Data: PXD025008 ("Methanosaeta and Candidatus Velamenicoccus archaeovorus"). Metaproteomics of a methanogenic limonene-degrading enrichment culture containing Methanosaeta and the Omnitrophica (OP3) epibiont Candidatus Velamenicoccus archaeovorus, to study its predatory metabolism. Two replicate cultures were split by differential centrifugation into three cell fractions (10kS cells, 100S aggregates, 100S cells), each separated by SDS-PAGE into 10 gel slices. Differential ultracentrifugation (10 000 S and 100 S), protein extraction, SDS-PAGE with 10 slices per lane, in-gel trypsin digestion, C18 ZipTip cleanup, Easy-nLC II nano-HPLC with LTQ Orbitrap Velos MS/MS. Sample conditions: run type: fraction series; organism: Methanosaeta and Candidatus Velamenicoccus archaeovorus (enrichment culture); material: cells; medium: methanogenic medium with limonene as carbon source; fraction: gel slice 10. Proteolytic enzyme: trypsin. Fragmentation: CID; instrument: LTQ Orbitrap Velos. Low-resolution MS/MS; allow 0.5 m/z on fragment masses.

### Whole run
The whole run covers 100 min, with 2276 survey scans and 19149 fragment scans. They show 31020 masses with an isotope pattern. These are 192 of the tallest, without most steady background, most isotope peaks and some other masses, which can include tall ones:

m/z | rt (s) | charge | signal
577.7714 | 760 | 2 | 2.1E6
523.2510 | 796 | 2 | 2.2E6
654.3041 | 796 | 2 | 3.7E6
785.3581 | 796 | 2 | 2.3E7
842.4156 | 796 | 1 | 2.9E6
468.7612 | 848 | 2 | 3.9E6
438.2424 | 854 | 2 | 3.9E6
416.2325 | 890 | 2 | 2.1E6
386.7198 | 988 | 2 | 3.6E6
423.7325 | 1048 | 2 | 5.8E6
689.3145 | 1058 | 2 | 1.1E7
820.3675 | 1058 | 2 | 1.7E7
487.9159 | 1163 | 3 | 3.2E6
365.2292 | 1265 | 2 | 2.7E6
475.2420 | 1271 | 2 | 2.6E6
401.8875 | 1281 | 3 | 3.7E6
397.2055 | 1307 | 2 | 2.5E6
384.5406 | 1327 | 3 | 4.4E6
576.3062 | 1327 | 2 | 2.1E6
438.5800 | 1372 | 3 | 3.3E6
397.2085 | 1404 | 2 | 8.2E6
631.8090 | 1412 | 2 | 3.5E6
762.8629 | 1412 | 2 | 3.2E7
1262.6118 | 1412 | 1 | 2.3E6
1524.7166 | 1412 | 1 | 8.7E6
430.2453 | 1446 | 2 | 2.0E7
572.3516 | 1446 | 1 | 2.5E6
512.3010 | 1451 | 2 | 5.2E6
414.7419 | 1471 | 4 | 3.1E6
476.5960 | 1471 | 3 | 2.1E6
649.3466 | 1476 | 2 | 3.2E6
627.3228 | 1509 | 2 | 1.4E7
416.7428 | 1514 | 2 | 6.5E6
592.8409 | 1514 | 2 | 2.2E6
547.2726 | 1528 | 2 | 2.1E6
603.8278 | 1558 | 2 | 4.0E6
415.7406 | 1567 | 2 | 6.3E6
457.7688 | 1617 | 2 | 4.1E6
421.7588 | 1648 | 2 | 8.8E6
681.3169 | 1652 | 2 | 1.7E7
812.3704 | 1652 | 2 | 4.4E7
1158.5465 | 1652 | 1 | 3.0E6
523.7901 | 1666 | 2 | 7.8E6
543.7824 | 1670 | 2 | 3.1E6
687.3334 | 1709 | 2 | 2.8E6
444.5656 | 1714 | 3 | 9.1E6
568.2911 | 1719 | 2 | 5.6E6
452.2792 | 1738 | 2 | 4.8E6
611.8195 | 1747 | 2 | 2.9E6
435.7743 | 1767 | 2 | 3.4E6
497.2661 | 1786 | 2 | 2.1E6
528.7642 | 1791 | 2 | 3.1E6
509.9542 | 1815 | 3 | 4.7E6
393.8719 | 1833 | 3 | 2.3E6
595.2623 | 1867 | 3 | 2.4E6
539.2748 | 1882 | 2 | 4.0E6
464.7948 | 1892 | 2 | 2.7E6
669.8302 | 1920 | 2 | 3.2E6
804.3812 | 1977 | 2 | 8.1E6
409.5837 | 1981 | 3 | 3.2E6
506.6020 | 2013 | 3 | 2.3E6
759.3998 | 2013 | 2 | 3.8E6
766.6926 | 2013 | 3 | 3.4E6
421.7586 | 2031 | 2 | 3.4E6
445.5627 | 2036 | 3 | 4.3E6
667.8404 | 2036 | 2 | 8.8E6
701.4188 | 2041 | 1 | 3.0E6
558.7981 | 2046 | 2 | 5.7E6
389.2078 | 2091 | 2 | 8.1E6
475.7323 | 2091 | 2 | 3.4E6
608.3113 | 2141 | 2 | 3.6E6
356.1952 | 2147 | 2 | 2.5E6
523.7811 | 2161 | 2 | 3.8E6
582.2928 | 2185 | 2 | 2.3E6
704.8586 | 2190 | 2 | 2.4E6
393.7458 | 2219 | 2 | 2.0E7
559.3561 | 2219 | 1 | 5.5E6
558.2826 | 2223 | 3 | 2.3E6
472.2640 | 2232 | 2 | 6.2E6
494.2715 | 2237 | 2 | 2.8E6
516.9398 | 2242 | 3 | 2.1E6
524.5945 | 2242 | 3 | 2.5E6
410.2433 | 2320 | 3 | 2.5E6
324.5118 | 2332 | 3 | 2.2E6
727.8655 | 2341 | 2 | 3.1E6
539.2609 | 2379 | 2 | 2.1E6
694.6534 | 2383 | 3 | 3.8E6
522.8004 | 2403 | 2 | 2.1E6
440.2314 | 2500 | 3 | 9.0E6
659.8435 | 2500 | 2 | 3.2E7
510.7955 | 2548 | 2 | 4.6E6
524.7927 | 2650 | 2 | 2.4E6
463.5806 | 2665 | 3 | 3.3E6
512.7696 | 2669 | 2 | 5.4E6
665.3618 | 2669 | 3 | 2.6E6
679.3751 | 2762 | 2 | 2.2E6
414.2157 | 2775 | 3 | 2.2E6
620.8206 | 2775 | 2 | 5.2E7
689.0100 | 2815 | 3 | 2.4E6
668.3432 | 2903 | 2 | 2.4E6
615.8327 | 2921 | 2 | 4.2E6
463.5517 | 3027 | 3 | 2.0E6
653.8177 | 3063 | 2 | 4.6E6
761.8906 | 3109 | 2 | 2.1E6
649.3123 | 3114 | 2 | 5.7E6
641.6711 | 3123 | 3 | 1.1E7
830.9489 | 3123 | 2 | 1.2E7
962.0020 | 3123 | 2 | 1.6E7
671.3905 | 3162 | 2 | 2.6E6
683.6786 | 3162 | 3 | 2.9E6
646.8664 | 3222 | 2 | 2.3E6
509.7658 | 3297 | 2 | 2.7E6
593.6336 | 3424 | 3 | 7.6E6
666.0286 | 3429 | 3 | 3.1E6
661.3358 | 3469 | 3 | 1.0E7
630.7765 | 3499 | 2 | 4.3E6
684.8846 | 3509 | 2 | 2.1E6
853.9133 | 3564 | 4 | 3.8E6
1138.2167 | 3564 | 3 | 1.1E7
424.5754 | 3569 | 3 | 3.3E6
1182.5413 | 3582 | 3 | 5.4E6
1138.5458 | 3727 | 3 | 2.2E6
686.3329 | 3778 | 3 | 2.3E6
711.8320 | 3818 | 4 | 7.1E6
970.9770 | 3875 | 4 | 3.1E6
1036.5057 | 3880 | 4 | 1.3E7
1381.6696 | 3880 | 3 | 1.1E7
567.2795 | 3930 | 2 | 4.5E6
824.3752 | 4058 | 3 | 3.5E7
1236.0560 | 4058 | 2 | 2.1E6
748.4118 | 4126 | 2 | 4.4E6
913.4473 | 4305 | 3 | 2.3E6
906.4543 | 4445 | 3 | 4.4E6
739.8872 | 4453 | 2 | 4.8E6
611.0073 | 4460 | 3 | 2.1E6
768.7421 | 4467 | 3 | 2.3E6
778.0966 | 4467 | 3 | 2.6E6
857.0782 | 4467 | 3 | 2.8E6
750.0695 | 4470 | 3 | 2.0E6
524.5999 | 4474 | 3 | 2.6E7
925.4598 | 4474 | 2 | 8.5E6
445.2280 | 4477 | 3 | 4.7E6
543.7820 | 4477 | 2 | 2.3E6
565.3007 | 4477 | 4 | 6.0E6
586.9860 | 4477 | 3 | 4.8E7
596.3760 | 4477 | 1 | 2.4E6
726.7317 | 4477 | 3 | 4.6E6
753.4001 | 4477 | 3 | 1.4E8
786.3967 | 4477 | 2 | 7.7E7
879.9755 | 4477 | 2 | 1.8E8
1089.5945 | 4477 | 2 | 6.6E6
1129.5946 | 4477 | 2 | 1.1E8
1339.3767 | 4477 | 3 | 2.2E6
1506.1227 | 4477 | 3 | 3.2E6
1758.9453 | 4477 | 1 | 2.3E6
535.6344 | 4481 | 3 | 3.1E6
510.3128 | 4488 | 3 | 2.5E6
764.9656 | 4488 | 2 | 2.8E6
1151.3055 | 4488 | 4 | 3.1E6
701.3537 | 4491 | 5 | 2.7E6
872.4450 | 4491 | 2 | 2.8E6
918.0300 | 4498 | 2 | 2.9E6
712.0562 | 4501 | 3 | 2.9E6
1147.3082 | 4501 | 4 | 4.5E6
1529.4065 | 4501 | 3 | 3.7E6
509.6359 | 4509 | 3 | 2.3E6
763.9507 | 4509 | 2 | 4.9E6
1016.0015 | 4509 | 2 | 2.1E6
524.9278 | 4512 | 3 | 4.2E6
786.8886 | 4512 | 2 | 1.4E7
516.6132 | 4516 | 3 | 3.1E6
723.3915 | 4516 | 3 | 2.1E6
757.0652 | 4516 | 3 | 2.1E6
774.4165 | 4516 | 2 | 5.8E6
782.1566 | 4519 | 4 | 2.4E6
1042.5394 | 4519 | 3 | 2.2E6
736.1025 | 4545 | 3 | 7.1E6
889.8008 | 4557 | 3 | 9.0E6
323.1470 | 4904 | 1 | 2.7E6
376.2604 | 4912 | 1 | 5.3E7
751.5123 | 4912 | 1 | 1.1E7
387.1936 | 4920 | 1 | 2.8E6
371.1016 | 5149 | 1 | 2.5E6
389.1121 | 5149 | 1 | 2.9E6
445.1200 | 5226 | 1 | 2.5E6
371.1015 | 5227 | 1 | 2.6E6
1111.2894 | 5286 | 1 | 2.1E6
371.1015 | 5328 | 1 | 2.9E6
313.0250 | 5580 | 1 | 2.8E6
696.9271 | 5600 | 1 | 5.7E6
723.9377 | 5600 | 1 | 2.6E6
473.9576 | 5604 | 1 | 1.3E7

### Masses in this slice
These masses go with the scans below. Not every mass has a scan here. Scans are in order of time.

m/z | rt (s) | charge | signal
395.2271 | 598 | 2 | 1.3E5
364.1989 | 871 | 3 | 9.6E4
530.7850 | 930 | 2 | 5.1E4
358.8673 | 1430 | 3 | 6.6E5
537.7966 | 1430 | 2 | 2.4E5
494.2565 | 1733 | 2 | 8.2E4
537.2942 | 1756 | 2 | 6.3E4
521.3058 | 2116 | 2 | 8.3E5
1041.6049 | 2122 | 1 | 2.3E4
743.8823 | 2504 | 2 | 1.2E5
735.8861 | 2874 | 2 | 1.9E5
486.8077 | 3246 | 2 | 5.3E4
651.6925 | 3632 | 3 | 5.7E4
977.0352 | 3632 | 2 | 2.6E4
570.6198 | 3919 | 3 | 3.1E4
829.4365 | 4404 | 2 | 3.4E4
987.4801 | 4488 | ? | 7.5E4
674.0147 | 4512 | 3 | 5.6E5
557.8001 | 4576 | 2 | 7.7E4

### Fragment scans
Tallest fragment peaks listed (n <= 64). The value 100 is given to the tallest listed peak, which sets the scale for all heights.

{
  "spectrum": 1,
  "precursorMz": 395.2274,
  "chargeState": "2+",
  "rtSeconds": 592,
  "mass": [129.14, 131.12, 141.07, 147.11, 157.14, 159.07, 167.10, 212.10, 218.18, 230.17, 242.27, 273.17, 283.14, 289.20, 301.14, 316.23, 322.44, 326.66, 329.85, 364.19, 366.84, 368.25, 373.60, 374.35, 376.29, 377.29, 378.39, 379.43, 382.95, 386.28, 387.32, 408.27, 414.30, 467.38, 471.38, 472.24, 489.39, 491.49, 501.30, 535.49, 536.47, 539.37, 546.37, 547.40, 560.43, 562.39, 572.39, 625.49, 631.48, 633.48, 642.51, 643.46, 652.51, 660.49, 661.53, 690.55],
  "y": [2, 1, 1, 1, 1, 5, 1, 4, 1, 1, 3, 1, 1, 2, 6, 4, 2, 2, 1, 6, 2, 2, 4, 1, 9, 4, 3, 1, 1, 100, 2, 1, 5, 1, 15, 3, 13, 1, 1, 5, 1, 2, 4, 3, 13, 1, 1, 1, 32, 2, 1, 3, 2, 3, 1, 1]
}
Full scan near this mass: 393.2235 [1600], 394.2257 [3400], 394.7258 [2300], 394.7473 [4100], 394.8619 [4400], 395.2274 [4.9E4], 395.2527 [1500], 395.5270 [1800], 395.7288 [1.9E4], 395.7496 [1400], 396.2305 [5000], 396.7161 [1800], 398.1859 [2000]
Identified fragments: y3 at 289.20; y4 at 376.29; y5 at 489.39; y6 at 560.43; y7 at 631.48; y7++ at 316.23; b2 at 159.07; b4 at 301.14; b5 at 414.30; b8 at 643.46; y1-H2O at 129.14; y5-H2O at 471.38; b3-H2O at 212.10; precursor-H2O++ at 386.28
Possible peptides:
1. GTAALSAAK [confident]

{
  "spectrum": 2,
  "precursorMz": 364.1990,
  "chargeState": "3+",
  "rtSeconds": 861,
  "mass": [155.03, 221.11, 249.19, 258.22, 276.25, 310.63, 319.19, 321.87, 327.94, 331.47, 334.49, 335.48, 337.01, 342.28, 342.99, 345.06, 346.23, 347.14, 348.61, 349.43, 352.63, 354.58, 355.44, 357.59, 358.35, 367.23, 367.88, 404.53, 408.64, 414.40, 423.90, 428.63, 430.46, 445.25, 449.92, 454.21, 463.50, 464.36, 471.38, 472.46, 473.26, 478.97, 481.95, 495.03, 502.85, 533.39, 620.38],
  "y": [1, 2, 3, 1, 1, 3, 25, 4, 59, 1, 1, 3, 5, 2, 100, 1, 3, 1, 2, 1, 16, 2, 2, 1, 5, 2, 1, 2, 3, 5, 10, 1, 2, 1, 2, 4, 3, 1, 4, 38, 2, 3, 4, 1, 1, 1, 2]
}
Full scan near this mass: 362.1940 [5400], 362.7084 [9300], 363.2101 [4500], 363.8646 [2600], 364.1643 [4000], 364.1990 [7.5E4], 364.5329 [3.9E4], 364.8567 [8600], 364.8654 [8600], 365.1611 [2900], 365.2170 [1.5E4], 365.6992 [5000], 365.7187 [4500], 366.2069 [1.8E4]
Identified fragments: y3 at 404.53; y7++ at 423.90; y8++ at 472.46; b4 at 471.38
Possible peptides:
1. M[+15.9949]PLLSEKEK [confident]

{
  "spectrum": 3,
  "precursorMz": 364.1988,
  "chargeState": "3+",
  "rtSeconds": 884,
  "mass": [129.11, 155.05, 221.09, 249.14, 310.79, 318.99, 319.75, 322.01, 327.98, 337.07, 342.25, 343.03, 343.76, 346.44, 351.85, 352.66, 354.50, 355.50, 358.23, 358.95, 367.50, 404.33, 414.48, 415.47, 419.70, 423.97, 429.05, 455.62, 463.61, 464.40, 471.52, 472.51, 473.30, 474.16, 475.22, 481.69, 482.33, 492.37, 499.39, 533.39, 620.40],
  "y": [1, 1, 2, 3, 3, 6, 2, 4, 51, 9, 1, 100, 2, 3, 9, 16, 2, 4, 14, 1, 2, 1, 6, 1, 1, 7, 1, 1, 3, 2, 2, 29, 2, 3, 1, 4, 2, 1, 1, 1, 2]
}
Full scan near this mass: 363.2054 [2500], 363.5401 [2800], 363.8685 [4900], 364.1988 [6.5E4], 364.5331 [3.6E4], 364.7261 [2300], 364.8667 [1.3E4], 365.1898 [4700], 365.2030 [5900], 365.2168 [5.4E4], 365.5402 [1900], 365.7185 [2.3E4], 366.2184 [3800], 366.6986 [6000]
Identified fragments: y5++ at 310.79; y6++ at 367.50; y7++ at 423.97; y8++ at 472.51
Possible peptides:
1. M[+15.9949]PLLSEKEK [confident]

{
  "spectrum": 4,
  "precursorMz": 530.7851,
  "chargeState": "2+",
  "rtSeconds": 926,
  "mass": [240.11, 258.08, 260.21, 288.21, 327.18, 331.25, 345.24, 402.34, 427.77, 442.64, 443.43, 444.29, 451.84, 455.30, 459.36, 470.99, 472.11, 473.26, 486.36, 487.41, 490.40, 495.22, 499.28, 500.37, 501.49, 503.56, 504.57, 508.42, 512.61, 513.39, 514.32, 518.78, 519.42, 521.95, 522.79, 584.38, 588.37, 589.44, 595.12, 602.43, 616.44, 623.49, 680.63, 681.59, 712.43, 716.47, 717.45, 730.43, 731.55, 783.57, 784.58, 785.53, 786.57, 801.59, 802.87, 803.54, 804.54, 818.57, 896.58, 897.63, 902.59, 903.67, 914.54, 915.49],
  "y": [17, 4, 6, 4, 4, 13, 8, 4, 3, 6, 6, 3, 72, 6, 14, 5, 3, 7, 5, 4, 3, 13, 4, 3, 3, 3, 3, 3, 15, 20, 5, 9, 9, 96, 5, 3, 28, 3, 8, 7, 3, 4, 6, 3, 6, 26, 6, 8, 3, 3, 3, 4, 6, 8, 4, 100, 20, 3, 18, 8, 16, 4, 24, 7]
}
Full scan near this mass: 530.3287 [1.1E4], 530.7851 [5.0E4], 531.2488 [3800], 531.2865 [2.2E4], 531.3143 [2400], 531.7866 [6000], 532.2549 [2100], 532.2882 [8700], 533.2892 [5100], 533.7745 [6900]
Identified fragments: y2 at 260.21; y3 at 331.25; y4 at 459.36; y5 at 588.37; y6 at 716.47; y7 at 803.54; y8 at 902.59; y8++ at 451.84; y9++ at 495.22; b4 at 345.24; b5 at 473.26; b6 at 602.43; b7 at 730.43; b8 at 801.59; b9 at 914.54; y7-H2O at 785.53; y7-NH3 at 786.57; b3-H2O at 240.11; b4-H2O at 327.18; b5-H2O at 455.30; b6-H2O at 584.38; b7-H2O at 712.43; b9-H2O at 896.58; precursor-H2O++ at 521.95; y5 M+1 at 589.44; y6 M+1 at 717.45; b7 M+1 at 731.55; y7 M+1 at 804.54; b9-H2O M+1 at 897.63; y8 M+1 at 903.67; b9 M+1 at 915.49
Possible peptides:
1. ASVSQEQALK [confident]

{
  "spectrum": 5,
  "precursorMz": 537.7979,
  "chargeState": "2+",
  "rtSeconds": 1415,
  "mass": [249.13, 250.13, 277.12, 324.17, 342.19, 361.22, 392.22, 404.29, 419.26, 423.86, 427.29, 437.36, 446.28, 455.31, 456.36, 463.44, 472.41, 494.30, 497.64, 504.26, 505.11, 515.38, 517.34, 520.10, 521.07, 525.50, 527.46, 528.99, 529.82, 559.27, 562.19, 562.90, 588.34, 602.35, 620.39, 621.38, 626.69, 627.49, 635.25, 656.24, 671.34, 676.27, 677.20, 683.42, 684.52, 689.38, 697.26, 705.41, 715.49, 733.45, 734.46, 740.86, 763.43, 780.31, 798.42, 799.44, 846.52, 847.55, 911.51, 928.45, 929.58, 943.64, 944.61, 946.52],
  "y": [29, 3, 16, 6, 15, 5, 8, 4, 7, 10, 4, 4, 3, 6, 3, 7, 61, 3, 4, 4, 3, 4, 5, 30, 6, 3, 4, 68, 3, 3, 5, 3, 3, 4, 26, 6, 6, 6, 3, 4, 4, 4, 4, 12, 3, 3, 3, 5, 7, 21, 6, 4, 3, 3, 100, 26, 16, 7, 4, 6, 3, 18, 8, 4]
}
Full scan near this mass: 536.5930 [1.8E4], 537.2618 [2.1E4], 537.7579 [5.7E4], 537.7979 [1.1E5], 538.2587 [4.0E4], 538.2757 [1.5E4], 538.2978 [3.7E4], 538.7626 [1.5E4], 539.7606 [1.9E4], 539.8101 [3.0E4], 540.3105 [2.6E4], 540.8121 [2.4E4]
Against scan 2, this peptide measures about 15.99 Da lighter. Recurring here: that scan's y3, y7++ and y8++. Shifted by that mass: that scan's b4 to 455.31.
Identified fragments: y3 at 404.29; y5 at 620.39; y6 at 733.45; y7 at 846.52; y7++ at 423.86; y8 at 943.64; y8++ at 472.41; b3 at 342.19; b4 at 455.31; b6 at 671.34; b8 at 928.45; y4-H2O at 515.38; y5-H2O at 602.35; y6-H2O at 715.49; b3-H2O at 324.17; b4-H2O at 437.36; b8-NH3 at 911.51; a4 at 427.29; precursor-H2O++ at 528.99; y5 M+1 at 621.38; y6 M+1 at 734.46; y7 M+1 at 847.55; b8 M+1 at 929.58; y8 M+1 at 944.61
Possible peptides:
1. MPLLSEKEK [confident]

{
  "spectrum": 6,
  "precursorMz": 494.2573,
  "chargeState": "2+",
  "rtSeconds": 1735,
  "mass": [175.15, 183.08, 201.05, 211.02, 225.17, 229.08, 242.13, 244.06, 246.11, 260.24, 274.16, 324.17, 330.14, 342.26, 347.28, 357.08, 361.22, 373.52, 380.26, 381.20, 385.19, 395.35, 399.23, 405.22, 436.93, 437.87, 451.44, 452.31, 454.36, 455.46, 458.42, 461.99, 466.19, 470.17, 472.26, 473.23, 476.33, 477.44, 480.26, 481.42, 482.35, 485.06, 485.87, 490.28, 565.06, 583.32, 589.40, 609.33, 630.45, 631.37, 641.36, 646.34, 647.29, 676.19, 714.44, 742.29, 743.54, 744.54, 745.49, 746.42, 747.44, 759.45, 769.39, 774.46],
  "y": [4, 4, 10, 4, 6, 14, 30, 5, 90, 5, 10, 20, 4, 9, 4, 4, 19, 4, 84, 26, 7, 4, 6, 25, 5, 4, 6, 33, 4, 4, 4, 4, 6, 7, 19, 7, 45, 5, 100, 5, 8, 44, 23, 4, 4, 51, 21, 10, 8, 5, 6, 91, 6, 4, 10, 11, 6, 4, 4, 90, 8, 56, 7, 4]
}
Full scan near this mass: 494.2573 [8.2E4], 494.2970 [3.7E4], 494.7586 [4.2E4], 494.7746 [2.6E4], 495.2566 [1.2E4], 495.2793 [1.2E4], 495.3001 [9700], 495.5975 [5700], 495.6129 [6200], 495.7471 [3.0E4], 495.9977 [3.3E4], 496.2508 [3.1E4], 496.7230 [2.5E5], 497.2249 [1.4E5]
Identified fragments: y1 at 175.15; y2 at 246.11; y3 at 361.22; y4 at 490.28; y5 at 589.40; y6 at 646.34; y7 at 759.45; y7++ at 380.26; b2 at 229.08; b3 at 342.26; b4 at 399.23; b7 at 742.29; y4-H2O at 472.26; b3-H2O at 324.17; b5-H2O at 480.26; b6-H2O at 609.33; a2 at 201.05; a7 at 714.44; precursor-H2O++ at 485.06; b5-H2O M+1 at 481.42; y6 M+1 at 647.29
Possible peptides:
1. EVLGVEDAR [fairly confident]

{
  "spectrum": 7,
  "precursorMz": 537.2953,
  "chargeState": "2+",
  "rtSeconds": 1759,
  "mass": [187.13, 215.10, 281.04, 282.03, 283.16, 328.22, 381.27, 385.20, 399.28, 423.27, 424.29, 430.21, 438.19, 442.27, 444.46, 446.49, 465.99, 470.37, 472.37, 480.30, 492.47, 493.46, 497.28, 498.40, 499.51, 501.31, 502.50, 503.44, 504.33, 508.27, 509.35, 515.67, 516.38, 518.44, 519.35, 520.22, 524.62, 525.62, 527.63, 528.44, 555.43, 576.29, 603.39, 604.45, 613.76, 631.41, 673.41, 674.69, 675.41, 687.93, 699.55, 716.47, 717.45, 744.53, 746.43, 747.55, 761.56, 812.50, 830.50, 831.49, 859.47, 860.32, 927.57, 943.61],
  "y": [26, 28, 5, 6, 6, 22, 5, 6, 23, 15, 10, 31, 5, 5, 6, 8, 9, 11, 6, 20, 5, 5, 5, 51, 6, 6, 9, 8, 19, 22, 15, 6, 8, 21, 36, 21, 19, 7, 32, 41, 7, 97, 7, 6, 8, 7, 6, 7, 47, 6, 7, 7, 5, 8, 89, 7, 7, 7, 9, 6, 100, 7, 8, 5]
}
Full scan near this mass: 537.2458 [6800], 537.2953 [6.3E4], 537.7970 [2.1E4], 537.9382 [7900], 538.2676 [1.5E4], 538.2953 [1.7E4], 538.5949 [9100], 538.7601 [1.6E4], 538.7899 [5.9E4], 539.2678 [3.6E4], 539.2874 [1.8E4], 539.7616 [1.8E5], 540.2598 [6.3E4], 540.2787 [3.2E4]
Identified fragments: y4 at 519.35; y5 at 576.29; y6 at 675.41; y7 at 746.43; y8 at 859.47; y8++ at 430.21; b2 at 215.10; b3 at 328.22; b4 at 399.28; b5 at 498.40; b6 at 555.43; b9 at 927.57; y4-H2O at 501.31; b4-H2O at 381.27; b5-H2O at 480.30; a2 at 187.13; a5 at 470.37; precursor-H2O++ at 528.44; b5 M+1 at 499.51; y7 M+1 at 747.55; y8 M+1 at 860.32
Possible peptides:
1. TLIAVGDEQK [confident]

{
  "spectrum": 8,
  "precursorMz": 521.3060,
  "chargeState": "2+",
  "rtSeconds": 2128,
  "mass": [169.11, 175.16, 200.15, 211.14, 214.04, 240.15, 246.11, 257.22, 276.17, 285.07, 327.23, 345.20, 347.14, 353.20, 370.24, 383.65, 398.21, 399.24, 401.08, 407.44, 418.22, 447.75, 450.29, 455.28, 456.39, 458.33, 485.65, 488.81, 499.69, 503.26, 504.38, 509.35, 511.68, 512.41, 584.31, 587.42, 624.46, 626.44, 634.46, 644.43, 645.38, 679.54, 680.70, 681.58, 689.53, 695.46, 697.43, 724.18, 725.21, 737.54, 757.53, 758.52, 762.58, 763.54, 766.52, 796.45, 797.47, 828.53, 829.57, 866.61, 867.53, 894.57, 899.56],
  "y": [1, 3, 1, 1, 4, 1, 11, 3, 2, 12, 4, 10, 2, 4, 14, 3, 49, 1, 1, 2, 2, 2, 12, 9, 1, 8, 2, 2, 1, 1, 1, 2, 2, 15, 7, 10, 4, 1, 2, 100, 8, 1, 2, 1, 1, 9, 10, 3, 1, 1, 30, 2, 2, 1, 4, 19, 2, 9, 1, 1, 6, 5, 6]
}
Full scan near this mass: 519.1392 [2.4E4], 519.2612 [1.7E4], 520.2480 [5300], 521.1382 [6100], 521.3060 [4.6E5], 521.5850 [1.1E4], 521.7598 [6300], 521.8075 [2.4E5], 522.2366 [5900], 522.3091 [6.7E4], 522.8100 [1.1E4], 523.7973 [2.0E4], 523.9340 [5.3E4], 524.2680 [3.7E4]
Identified fragments: y1 at 175.16; y2 at 246.11; y3 at 345.20; y4 at 458.33; y5 at 587.42; y6 at 644.43; y7 at 757.53; y8 at 828.53; y9 at 899.56; y9++ at 450.29; b3 at 214.04; b4 at 285.07; b5 at 398.21; b6 at 455.28; b7 at 584.31; b8 at 697.43; b9 at 796.45; b10 at 867.53; y3-H2O at 327.23; a4 at 257.22; a5 or y7-H2O++ at 370.24; precursor-H2O++ at 512.41; b5 M+1 at 399.24; b6 M+1 at 456.39; y6 M+1 at 645.38; y7 M+1 at 758.52; b9 M+1 at 797.47; y8 M+1 at 829.57
Possible peptides:
1. AAAALGEIVAR [confident]

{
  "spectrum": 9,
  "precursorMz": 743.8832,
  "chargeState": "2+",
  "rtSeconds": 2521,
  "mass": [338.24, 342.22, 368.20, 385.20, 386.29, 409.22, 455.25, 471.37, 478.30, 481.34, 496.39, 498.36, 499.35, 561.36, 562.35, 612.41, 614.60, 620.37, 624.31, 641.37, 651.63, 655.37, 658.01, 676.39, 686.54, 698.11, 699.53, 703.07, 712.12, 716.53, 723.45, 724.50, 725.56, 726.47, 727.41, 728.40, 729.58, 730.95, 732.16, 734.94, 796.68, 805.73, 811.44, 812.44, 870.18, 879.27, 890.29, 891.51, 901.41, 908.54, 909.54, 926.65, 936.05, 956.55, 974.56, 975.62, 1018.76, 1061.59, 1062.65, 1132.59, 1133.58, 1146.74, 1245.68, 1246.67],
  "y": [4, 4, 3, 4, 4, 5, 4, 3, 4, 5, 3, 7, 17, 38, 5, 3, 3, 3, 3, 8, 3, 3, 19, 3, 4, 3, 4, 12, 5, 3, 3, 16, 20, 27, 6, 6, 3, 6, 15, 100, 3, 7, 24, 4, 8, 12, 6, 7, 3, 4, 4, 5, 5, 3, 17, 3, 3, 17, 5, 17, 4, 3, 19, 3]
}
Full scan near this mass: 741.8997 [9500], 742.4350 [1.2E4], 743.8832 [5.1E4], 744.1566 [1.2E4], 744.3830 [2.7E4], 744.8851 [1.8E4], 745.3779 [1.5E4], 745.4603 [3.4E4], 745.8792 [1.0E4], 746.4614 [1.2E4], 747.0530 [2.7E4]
Identified fragments: y5 at 561.36; y6 at 724.50; y7 at 811.44; y8 at 974.56; y9 at 1061.59; y10 at 1132.59; y11 at 1245.68; b6 at 676.39; b8 at 926.65; y8-H2O at 956.55; b3-NH3 at 338.24; b4-NH3 at 409.22; b5-NH3 at 496.39; b8-H2O at 908.54; precursor-H2O++ at 734.94; y5 M+1 at 562.35; y7 M+1 at 812.44; y8 M+1 at 975.62; y10 M+1 at 1133.58; y11 M+1 at 1246.67
Possible peptides:
1. QIIASYSYPGM[+15.9949]IK [confident]

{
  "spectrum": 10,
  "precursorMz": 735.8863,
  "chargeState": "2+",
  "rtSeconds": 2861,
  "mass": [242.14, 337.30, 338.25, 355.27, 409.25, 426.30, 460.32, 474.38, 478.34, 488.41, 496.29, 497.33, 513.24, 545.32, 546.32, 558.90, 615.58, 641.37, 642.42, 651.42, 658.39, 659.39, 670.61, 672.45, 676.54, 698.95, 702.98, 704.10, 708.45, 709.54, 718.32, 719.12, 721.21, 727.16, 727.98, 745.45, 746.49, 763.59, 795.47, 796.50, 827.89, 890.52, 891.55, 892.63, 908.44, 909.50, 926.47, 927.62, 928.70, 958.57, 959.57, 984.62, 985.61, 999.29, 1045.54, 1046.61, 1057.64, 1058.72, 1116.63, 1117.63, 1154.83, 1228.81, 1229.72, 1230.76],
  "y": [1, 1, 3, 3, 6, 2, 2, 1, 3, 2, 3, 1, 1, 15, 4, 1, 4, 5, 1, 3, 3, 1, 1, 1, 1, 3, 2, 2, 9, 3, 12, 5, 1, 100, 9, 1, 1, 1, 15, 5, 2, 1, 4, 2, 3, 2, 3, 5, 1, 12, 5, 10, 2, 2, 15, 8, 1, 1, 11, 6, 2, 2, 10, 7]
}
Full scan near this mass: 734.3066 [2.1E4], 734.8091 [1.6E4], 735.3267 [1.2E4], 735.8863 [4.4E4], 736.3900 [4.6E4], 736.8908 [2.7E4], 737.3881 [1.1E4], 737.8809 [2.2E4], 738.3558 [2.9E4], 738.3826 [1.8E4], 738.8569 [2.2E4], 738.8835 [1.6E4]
Compared with scan 9, the neutral mass is about 15.99 Da lighter. Shared peaks include that scan's b8. Shifted by that mass: that scan's y5 to 545.32, y6 to 708.45, y7 to 795.47, y8 to 958.57, y9 to 1045.54.
Identified fragments: y5 at 545.32; y6 at 708.45; y7 at 795.47; y8 at 958.57; y9 at 1045.54; y10 at 1116.63; y11 at 1229.72; y11++ at 615.58; b3 at 355.27; b8 at 926.47; b3-NH3 at 338.25; b4-NH3 at 409.25; b5-NH3 at 496.29; b6-H2O at 658.39; b8-H2O at 908.44; precursor-H2O++ at 727.16; b5-NH3 M+1 at 497.33; y5 M+1 at 546.32; y6 M+1 at 709.54; y7 M+1 at 796.50; y8 M+1 at 959.57; y9 M+1 at 1046.61; y10 M+1 at 1117.63; y11 M+1 at 1230.76
Possible peptides:
1. QIIASYSYPGMIK [confident]

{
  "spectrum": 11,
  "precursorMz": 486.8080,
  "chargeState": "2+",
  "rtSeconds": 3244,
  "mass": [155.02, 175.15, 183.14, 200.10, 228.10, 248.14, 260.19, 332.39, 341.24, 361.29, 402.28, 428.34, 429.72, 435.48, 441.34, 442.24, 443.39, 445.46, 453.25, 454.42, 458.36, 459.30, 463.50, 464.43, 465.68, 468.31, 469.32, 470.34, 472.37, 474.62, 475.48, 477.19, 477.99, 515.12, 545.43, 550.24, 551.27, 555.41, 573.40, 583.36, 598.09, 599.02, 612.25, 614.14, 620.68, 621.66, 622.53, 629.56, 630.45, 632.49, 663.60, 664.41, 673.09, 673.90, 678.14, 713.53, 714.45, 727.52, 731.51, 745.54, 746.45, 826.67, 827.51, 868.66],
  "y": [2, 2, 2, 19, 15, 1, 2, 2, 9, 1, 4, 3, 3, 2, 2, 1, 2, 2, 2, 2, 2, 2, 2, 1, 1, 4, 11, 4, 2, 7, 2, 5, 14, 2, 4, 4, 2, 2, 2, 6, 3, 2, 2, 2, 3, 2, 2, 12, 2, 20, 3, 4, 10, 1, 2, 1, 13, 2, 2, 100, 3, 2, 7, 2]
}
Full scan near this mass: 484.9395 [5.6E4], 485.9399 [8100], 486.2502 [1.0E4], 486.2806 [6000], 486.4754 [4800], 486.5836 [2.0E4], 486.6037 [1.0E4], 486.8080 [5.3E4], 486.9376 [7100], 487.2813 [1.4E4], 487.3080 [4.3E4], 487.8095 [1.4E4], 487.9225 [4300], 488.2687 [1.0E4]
Identified fragments: y5 at 545.43; y6 at 632.49; y7 at 745.54; b2 at 228.10; b3 at 341.24; b4 at 428.34; a2 at 200.10; precursor-H2O++ at 477.99; y7 M+1 at 746.45
Possible peptides:
1. NILSAIITK [confident]

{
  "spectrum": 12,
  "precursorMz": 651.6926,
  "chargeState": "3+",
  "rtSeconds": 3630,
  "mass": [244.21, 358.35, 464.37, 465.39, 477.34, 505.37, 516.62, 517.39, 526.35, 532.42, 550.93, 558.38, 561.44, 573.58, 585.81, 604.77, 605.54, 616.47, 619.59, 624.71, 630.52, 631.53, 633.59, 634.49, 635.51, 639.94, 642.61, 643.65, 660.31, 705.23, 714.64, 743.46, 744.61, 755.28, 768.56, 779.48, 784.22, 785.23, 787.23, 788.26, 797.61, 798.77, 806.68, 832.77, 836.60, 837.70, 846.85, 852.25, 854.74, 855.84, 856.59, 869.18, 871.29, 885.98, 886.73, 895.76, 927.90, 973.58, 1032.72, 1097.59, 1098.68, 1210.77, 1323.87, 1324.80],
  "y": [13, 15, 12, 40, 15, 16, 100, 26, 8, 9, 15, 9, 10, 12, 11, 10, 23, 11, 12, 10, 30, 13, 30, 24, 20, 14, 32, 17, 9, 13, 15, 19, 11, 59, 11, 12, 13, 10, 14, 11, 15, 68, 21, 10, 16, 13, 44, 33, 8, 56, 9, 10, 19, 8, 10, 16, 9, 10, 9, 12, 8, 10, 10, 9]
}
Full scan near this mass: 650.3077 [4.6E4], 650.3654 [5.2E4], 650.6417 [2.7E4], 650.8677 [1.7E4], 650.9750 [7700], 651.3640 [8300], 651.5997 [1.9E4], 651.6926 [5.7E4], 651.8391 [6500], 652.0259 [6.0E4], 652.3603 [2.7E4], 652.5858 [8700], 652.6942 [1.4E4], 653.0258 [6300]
Identified fragments: y2 at 244.21; y3 at 358.35; y5 at 516.62; y6 at 630.52; y7 at 743.46; y9++ at 464.37; y15++ at 714.64; y17++ at 806.68; y18++ at 871.29; y19++ at 927.90; b5 at 526.35; b8 at 797.61; b9 at 854.74; b12 at 1097.59; b13 at 1210.77; b14 at 1323.87; b16++ at 755.28; b17++ at 798.77; b18++ at 855.84; b8-H2O at 779.48; b9-H2O at 836.60; b18-H2O++ at 846.85; y6 M+1 at 631.53; y7 M+1 at 744.61; b12 M+1 at 1098.68; b14 M+1 at 1324.80
Possible peptides:
1. VLELAGTIGDGALINASNPK [confident]

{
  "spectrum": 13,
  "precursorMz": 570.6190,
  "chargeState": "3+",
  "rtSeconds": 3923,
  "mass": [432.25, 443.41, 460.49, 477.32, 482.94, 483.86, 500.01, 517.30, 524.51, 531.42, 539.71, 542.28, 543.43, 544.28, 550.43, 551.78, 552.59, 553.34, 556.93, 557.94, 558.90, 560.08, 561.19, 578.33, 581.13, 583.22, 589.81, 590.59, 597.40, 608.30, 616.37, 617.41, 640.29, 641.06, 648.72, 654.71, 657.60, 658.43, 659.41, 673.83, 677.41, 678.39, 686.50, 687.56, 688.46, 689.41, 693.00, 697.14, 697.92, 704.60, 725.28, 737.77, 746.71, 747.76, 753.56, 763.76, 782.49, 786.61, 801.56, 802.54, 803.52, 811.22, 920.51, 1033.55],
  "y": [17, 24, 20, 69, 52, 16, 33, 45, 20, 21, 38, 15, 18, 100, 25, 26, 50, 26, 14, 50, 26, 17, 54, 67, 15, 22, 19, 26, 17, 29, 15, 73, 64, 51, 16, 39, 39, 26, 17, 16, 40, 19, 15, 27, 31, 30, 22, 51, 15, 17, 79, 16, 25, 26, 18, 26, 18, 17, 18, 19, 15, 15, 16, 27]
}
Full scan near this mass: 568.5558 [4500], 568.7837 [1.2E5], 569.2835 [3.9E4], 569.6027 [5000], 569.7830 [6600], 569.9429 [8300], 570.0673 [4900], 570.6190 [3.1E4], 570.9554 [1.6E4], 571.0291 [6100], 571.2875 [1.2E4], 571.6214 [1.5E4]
Identified fragments: y5 at 477.32; y6 at 578.33; y7 at 677.41; b8 at 920.51; b9 at 1033.55; b9++ at 517.30; b11++ at 617.41; b15++ or y15-H2O++ at 782.49; y7 M+1 at 678.39
Possible peptides:
1. KMDSLVMDLVTGSDAK [fairly confident]

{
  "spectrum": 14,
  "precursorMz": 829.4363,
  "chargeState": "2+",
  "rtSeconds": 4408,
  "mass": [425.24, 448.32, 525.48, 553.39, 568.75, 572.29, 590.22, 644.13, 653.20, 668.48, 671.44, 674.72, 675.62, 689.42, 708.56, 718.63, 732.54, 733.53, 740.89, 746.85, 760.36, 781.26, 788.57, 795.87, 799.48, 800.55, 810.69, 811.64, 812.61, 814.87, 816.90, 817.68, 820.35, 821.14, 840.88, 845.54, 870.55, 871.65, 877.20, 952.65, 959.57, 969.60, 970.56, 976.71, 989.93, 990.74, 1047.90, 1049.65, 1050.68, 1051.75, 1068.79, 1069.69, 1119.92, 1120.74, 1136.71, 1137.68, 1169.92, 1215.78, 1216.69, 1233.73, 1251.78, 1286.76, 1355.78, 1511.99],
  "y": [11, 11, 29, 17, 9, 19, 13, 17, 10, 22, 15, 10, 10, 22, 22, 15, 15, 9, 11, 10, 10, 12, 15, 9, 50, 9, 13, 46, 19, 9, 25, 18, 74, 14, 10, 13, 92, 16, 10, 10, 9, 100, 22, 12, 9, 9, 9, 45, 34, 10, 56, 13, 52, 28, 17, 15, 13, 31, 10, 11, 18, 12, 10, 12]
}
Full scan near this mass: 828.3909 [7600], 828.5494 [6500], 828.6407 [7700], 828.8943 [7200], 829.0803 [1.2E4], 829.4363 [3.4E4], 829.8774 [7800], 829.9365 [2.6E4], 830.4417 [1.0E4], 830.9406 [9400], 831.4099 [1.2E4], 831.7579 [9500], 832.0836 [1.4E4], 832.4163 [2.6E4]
Identified fragments: y5 at 553.39; y6 at 668.48; y7 at 799.48; y8 at 870.55; y9 at 969.60; y10 at 1068.79; y11 at 1215.78; y12 at 1286.76; y12++ at 644.13; y13++ at 708.56; b5 at 590.22; b6 at 689.42; b7 at 788.57; b12 at 1355.78; b4-H2O at 425.24; b5-H2O at 572.29; b6-H2O at 671.44; precursor-H2O++ at 820.35; y7 M+1 at 800.55; y8 M+1 at 871.65; y9 M+1 at 970.56; y10 M+1 at 1069.69; y11 M+1 at 1216.69
Possible peptides:
1. ELEAFVVAMDHLGVK [confident]

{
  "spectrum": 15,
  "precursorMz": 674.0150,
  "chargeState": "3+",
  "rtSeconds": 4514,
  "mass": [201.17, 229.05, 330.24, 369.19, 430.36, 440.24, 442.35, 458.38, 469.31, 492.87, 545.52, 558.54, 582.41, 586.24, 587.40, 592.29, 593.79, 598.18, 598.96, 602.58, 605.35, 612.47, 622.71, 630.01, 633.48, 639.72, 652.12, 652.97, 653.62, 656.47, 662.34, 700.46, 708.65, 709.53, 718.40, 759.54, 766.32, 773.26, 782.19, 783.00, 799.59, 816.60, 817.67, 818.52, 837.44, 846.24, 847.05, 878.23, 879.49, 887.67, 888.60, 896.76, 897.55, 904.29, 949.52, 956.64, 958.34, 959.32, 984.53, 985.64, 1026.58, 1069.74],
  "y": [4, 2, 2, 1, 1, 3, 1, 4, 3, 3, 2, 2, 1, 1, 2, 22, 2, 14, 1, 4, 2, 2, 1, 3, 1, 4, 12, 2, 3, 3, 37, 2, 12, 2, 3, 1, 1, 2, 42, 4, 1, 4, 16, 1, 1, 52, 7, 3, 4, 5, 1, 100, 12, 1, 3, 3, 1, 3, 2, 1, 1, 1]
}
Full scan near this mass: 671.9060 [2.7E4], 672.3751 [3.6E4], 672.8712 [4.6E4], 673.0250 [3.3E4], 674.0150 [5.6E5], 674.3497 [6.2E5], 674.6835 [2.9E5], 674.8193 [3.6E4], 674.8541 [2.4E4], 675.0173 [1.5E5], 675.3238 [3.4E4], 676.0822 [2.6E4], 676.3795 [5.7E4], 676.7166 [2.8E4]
Identified fragments: y6 at 612.47; y8 at 816.60; y12++ at 602.58; y13++ at 652.12; y14++ at 708.65; y15++ at 782.19; y17++ at 846.24; y18++ at 896.76; y18+++ at 598.18; b5 at 458.38; b6 at 605.35; b7 at 718.40; y18-H2O+++ at 592.29; b10-H2O++ at 492.87; b18-H2O++ at 878.23; a2 at 201.17; b8 or y16++ at 817.67
Possible peptides:
1. DLTGAFLVNAMAGFGIGHTK [confident]

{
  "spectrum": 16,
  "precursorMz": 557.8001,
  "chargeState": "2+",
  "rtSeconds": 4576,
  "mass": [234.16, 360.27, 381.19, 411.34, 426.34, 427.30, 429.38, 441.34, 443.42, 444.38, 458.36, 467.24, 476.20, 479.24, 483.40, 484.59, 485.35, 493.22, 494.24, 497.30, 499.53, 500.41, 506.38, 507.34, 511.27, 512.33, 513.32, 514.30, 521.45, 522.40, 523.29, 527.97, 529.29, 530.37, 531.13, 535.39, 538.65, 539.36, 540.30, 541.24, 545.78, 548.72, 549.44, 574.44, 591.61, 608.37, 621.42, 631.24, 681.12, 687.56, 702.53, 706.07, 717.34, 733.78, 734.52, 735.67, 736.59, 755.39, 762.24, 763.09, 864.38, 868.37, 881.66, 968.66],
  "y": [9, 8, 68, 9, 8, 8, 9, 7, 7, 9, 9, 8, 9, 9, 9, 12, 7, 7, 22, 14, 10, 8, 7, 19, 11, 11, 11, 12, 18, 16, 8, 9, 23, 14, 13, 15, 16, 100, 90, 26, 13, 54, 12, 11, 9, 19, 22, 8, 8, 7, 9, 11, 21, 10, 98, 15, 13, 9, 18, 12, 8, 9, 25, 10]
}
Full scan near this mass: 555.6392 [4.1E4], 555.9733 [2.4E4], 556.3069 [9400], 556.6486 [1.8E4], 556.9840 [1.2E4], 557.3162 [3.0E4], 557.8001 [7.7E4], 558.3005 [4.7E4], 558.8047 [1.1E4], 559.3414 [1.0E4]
Identified fragments: y2 at 234.16; y3 at 381.19; y4 at 494.24; y5 at 608.37; y6 at 755.39; y7 at 868.37; b3 at 360.27; b4 at 507.34; b5 at 621.42; b6 at 734.52; b7 at 881.66; b8 at 968.66; precursor-H2O++ at 548.72; b6 M+1 at 735.67
Possible peptides:
1. VFLFNIFSQ [confident]

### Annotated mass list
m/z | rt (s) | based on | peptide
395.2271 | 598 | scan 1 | GTAALSAAK
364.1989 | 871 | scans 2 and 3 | M[+15.9949]PLLSEKEK
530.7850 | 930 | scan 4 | ASVSQEQALK
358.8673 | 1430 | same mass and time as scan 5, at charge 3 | MPLLSEKEK
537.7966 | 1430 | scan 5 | MPLLSEKEK
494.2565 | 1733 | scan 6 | EVLGVEDAR
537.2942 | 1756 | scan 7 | TLIAVGDEQK
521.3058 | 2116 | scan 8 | AAAALGEIVAR
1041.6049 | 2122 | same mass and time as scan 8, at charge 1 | AAAALGEIVAR
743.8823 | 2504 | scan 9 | QIIASYSYPGM[+15.9949]IK
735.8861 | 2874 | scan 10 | QIIASYSYPGMIK
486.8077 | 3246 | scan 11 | NILSAIITK
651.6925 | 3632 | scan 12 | VLELAGTIGDGALINASNPK
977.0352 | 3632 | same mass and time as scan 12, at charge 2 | VLELAGTIGDGALINASNPK
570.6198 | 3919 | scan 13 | KMDSLVMDLVTGSDAK
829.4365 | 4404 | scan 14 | ELEAFVVAMDHLGVK
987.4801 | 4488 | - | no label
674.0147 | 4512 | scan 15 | DLTGAFLVNAMAGFGIGHTK
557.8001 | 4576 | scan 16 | VFLFNIFSQ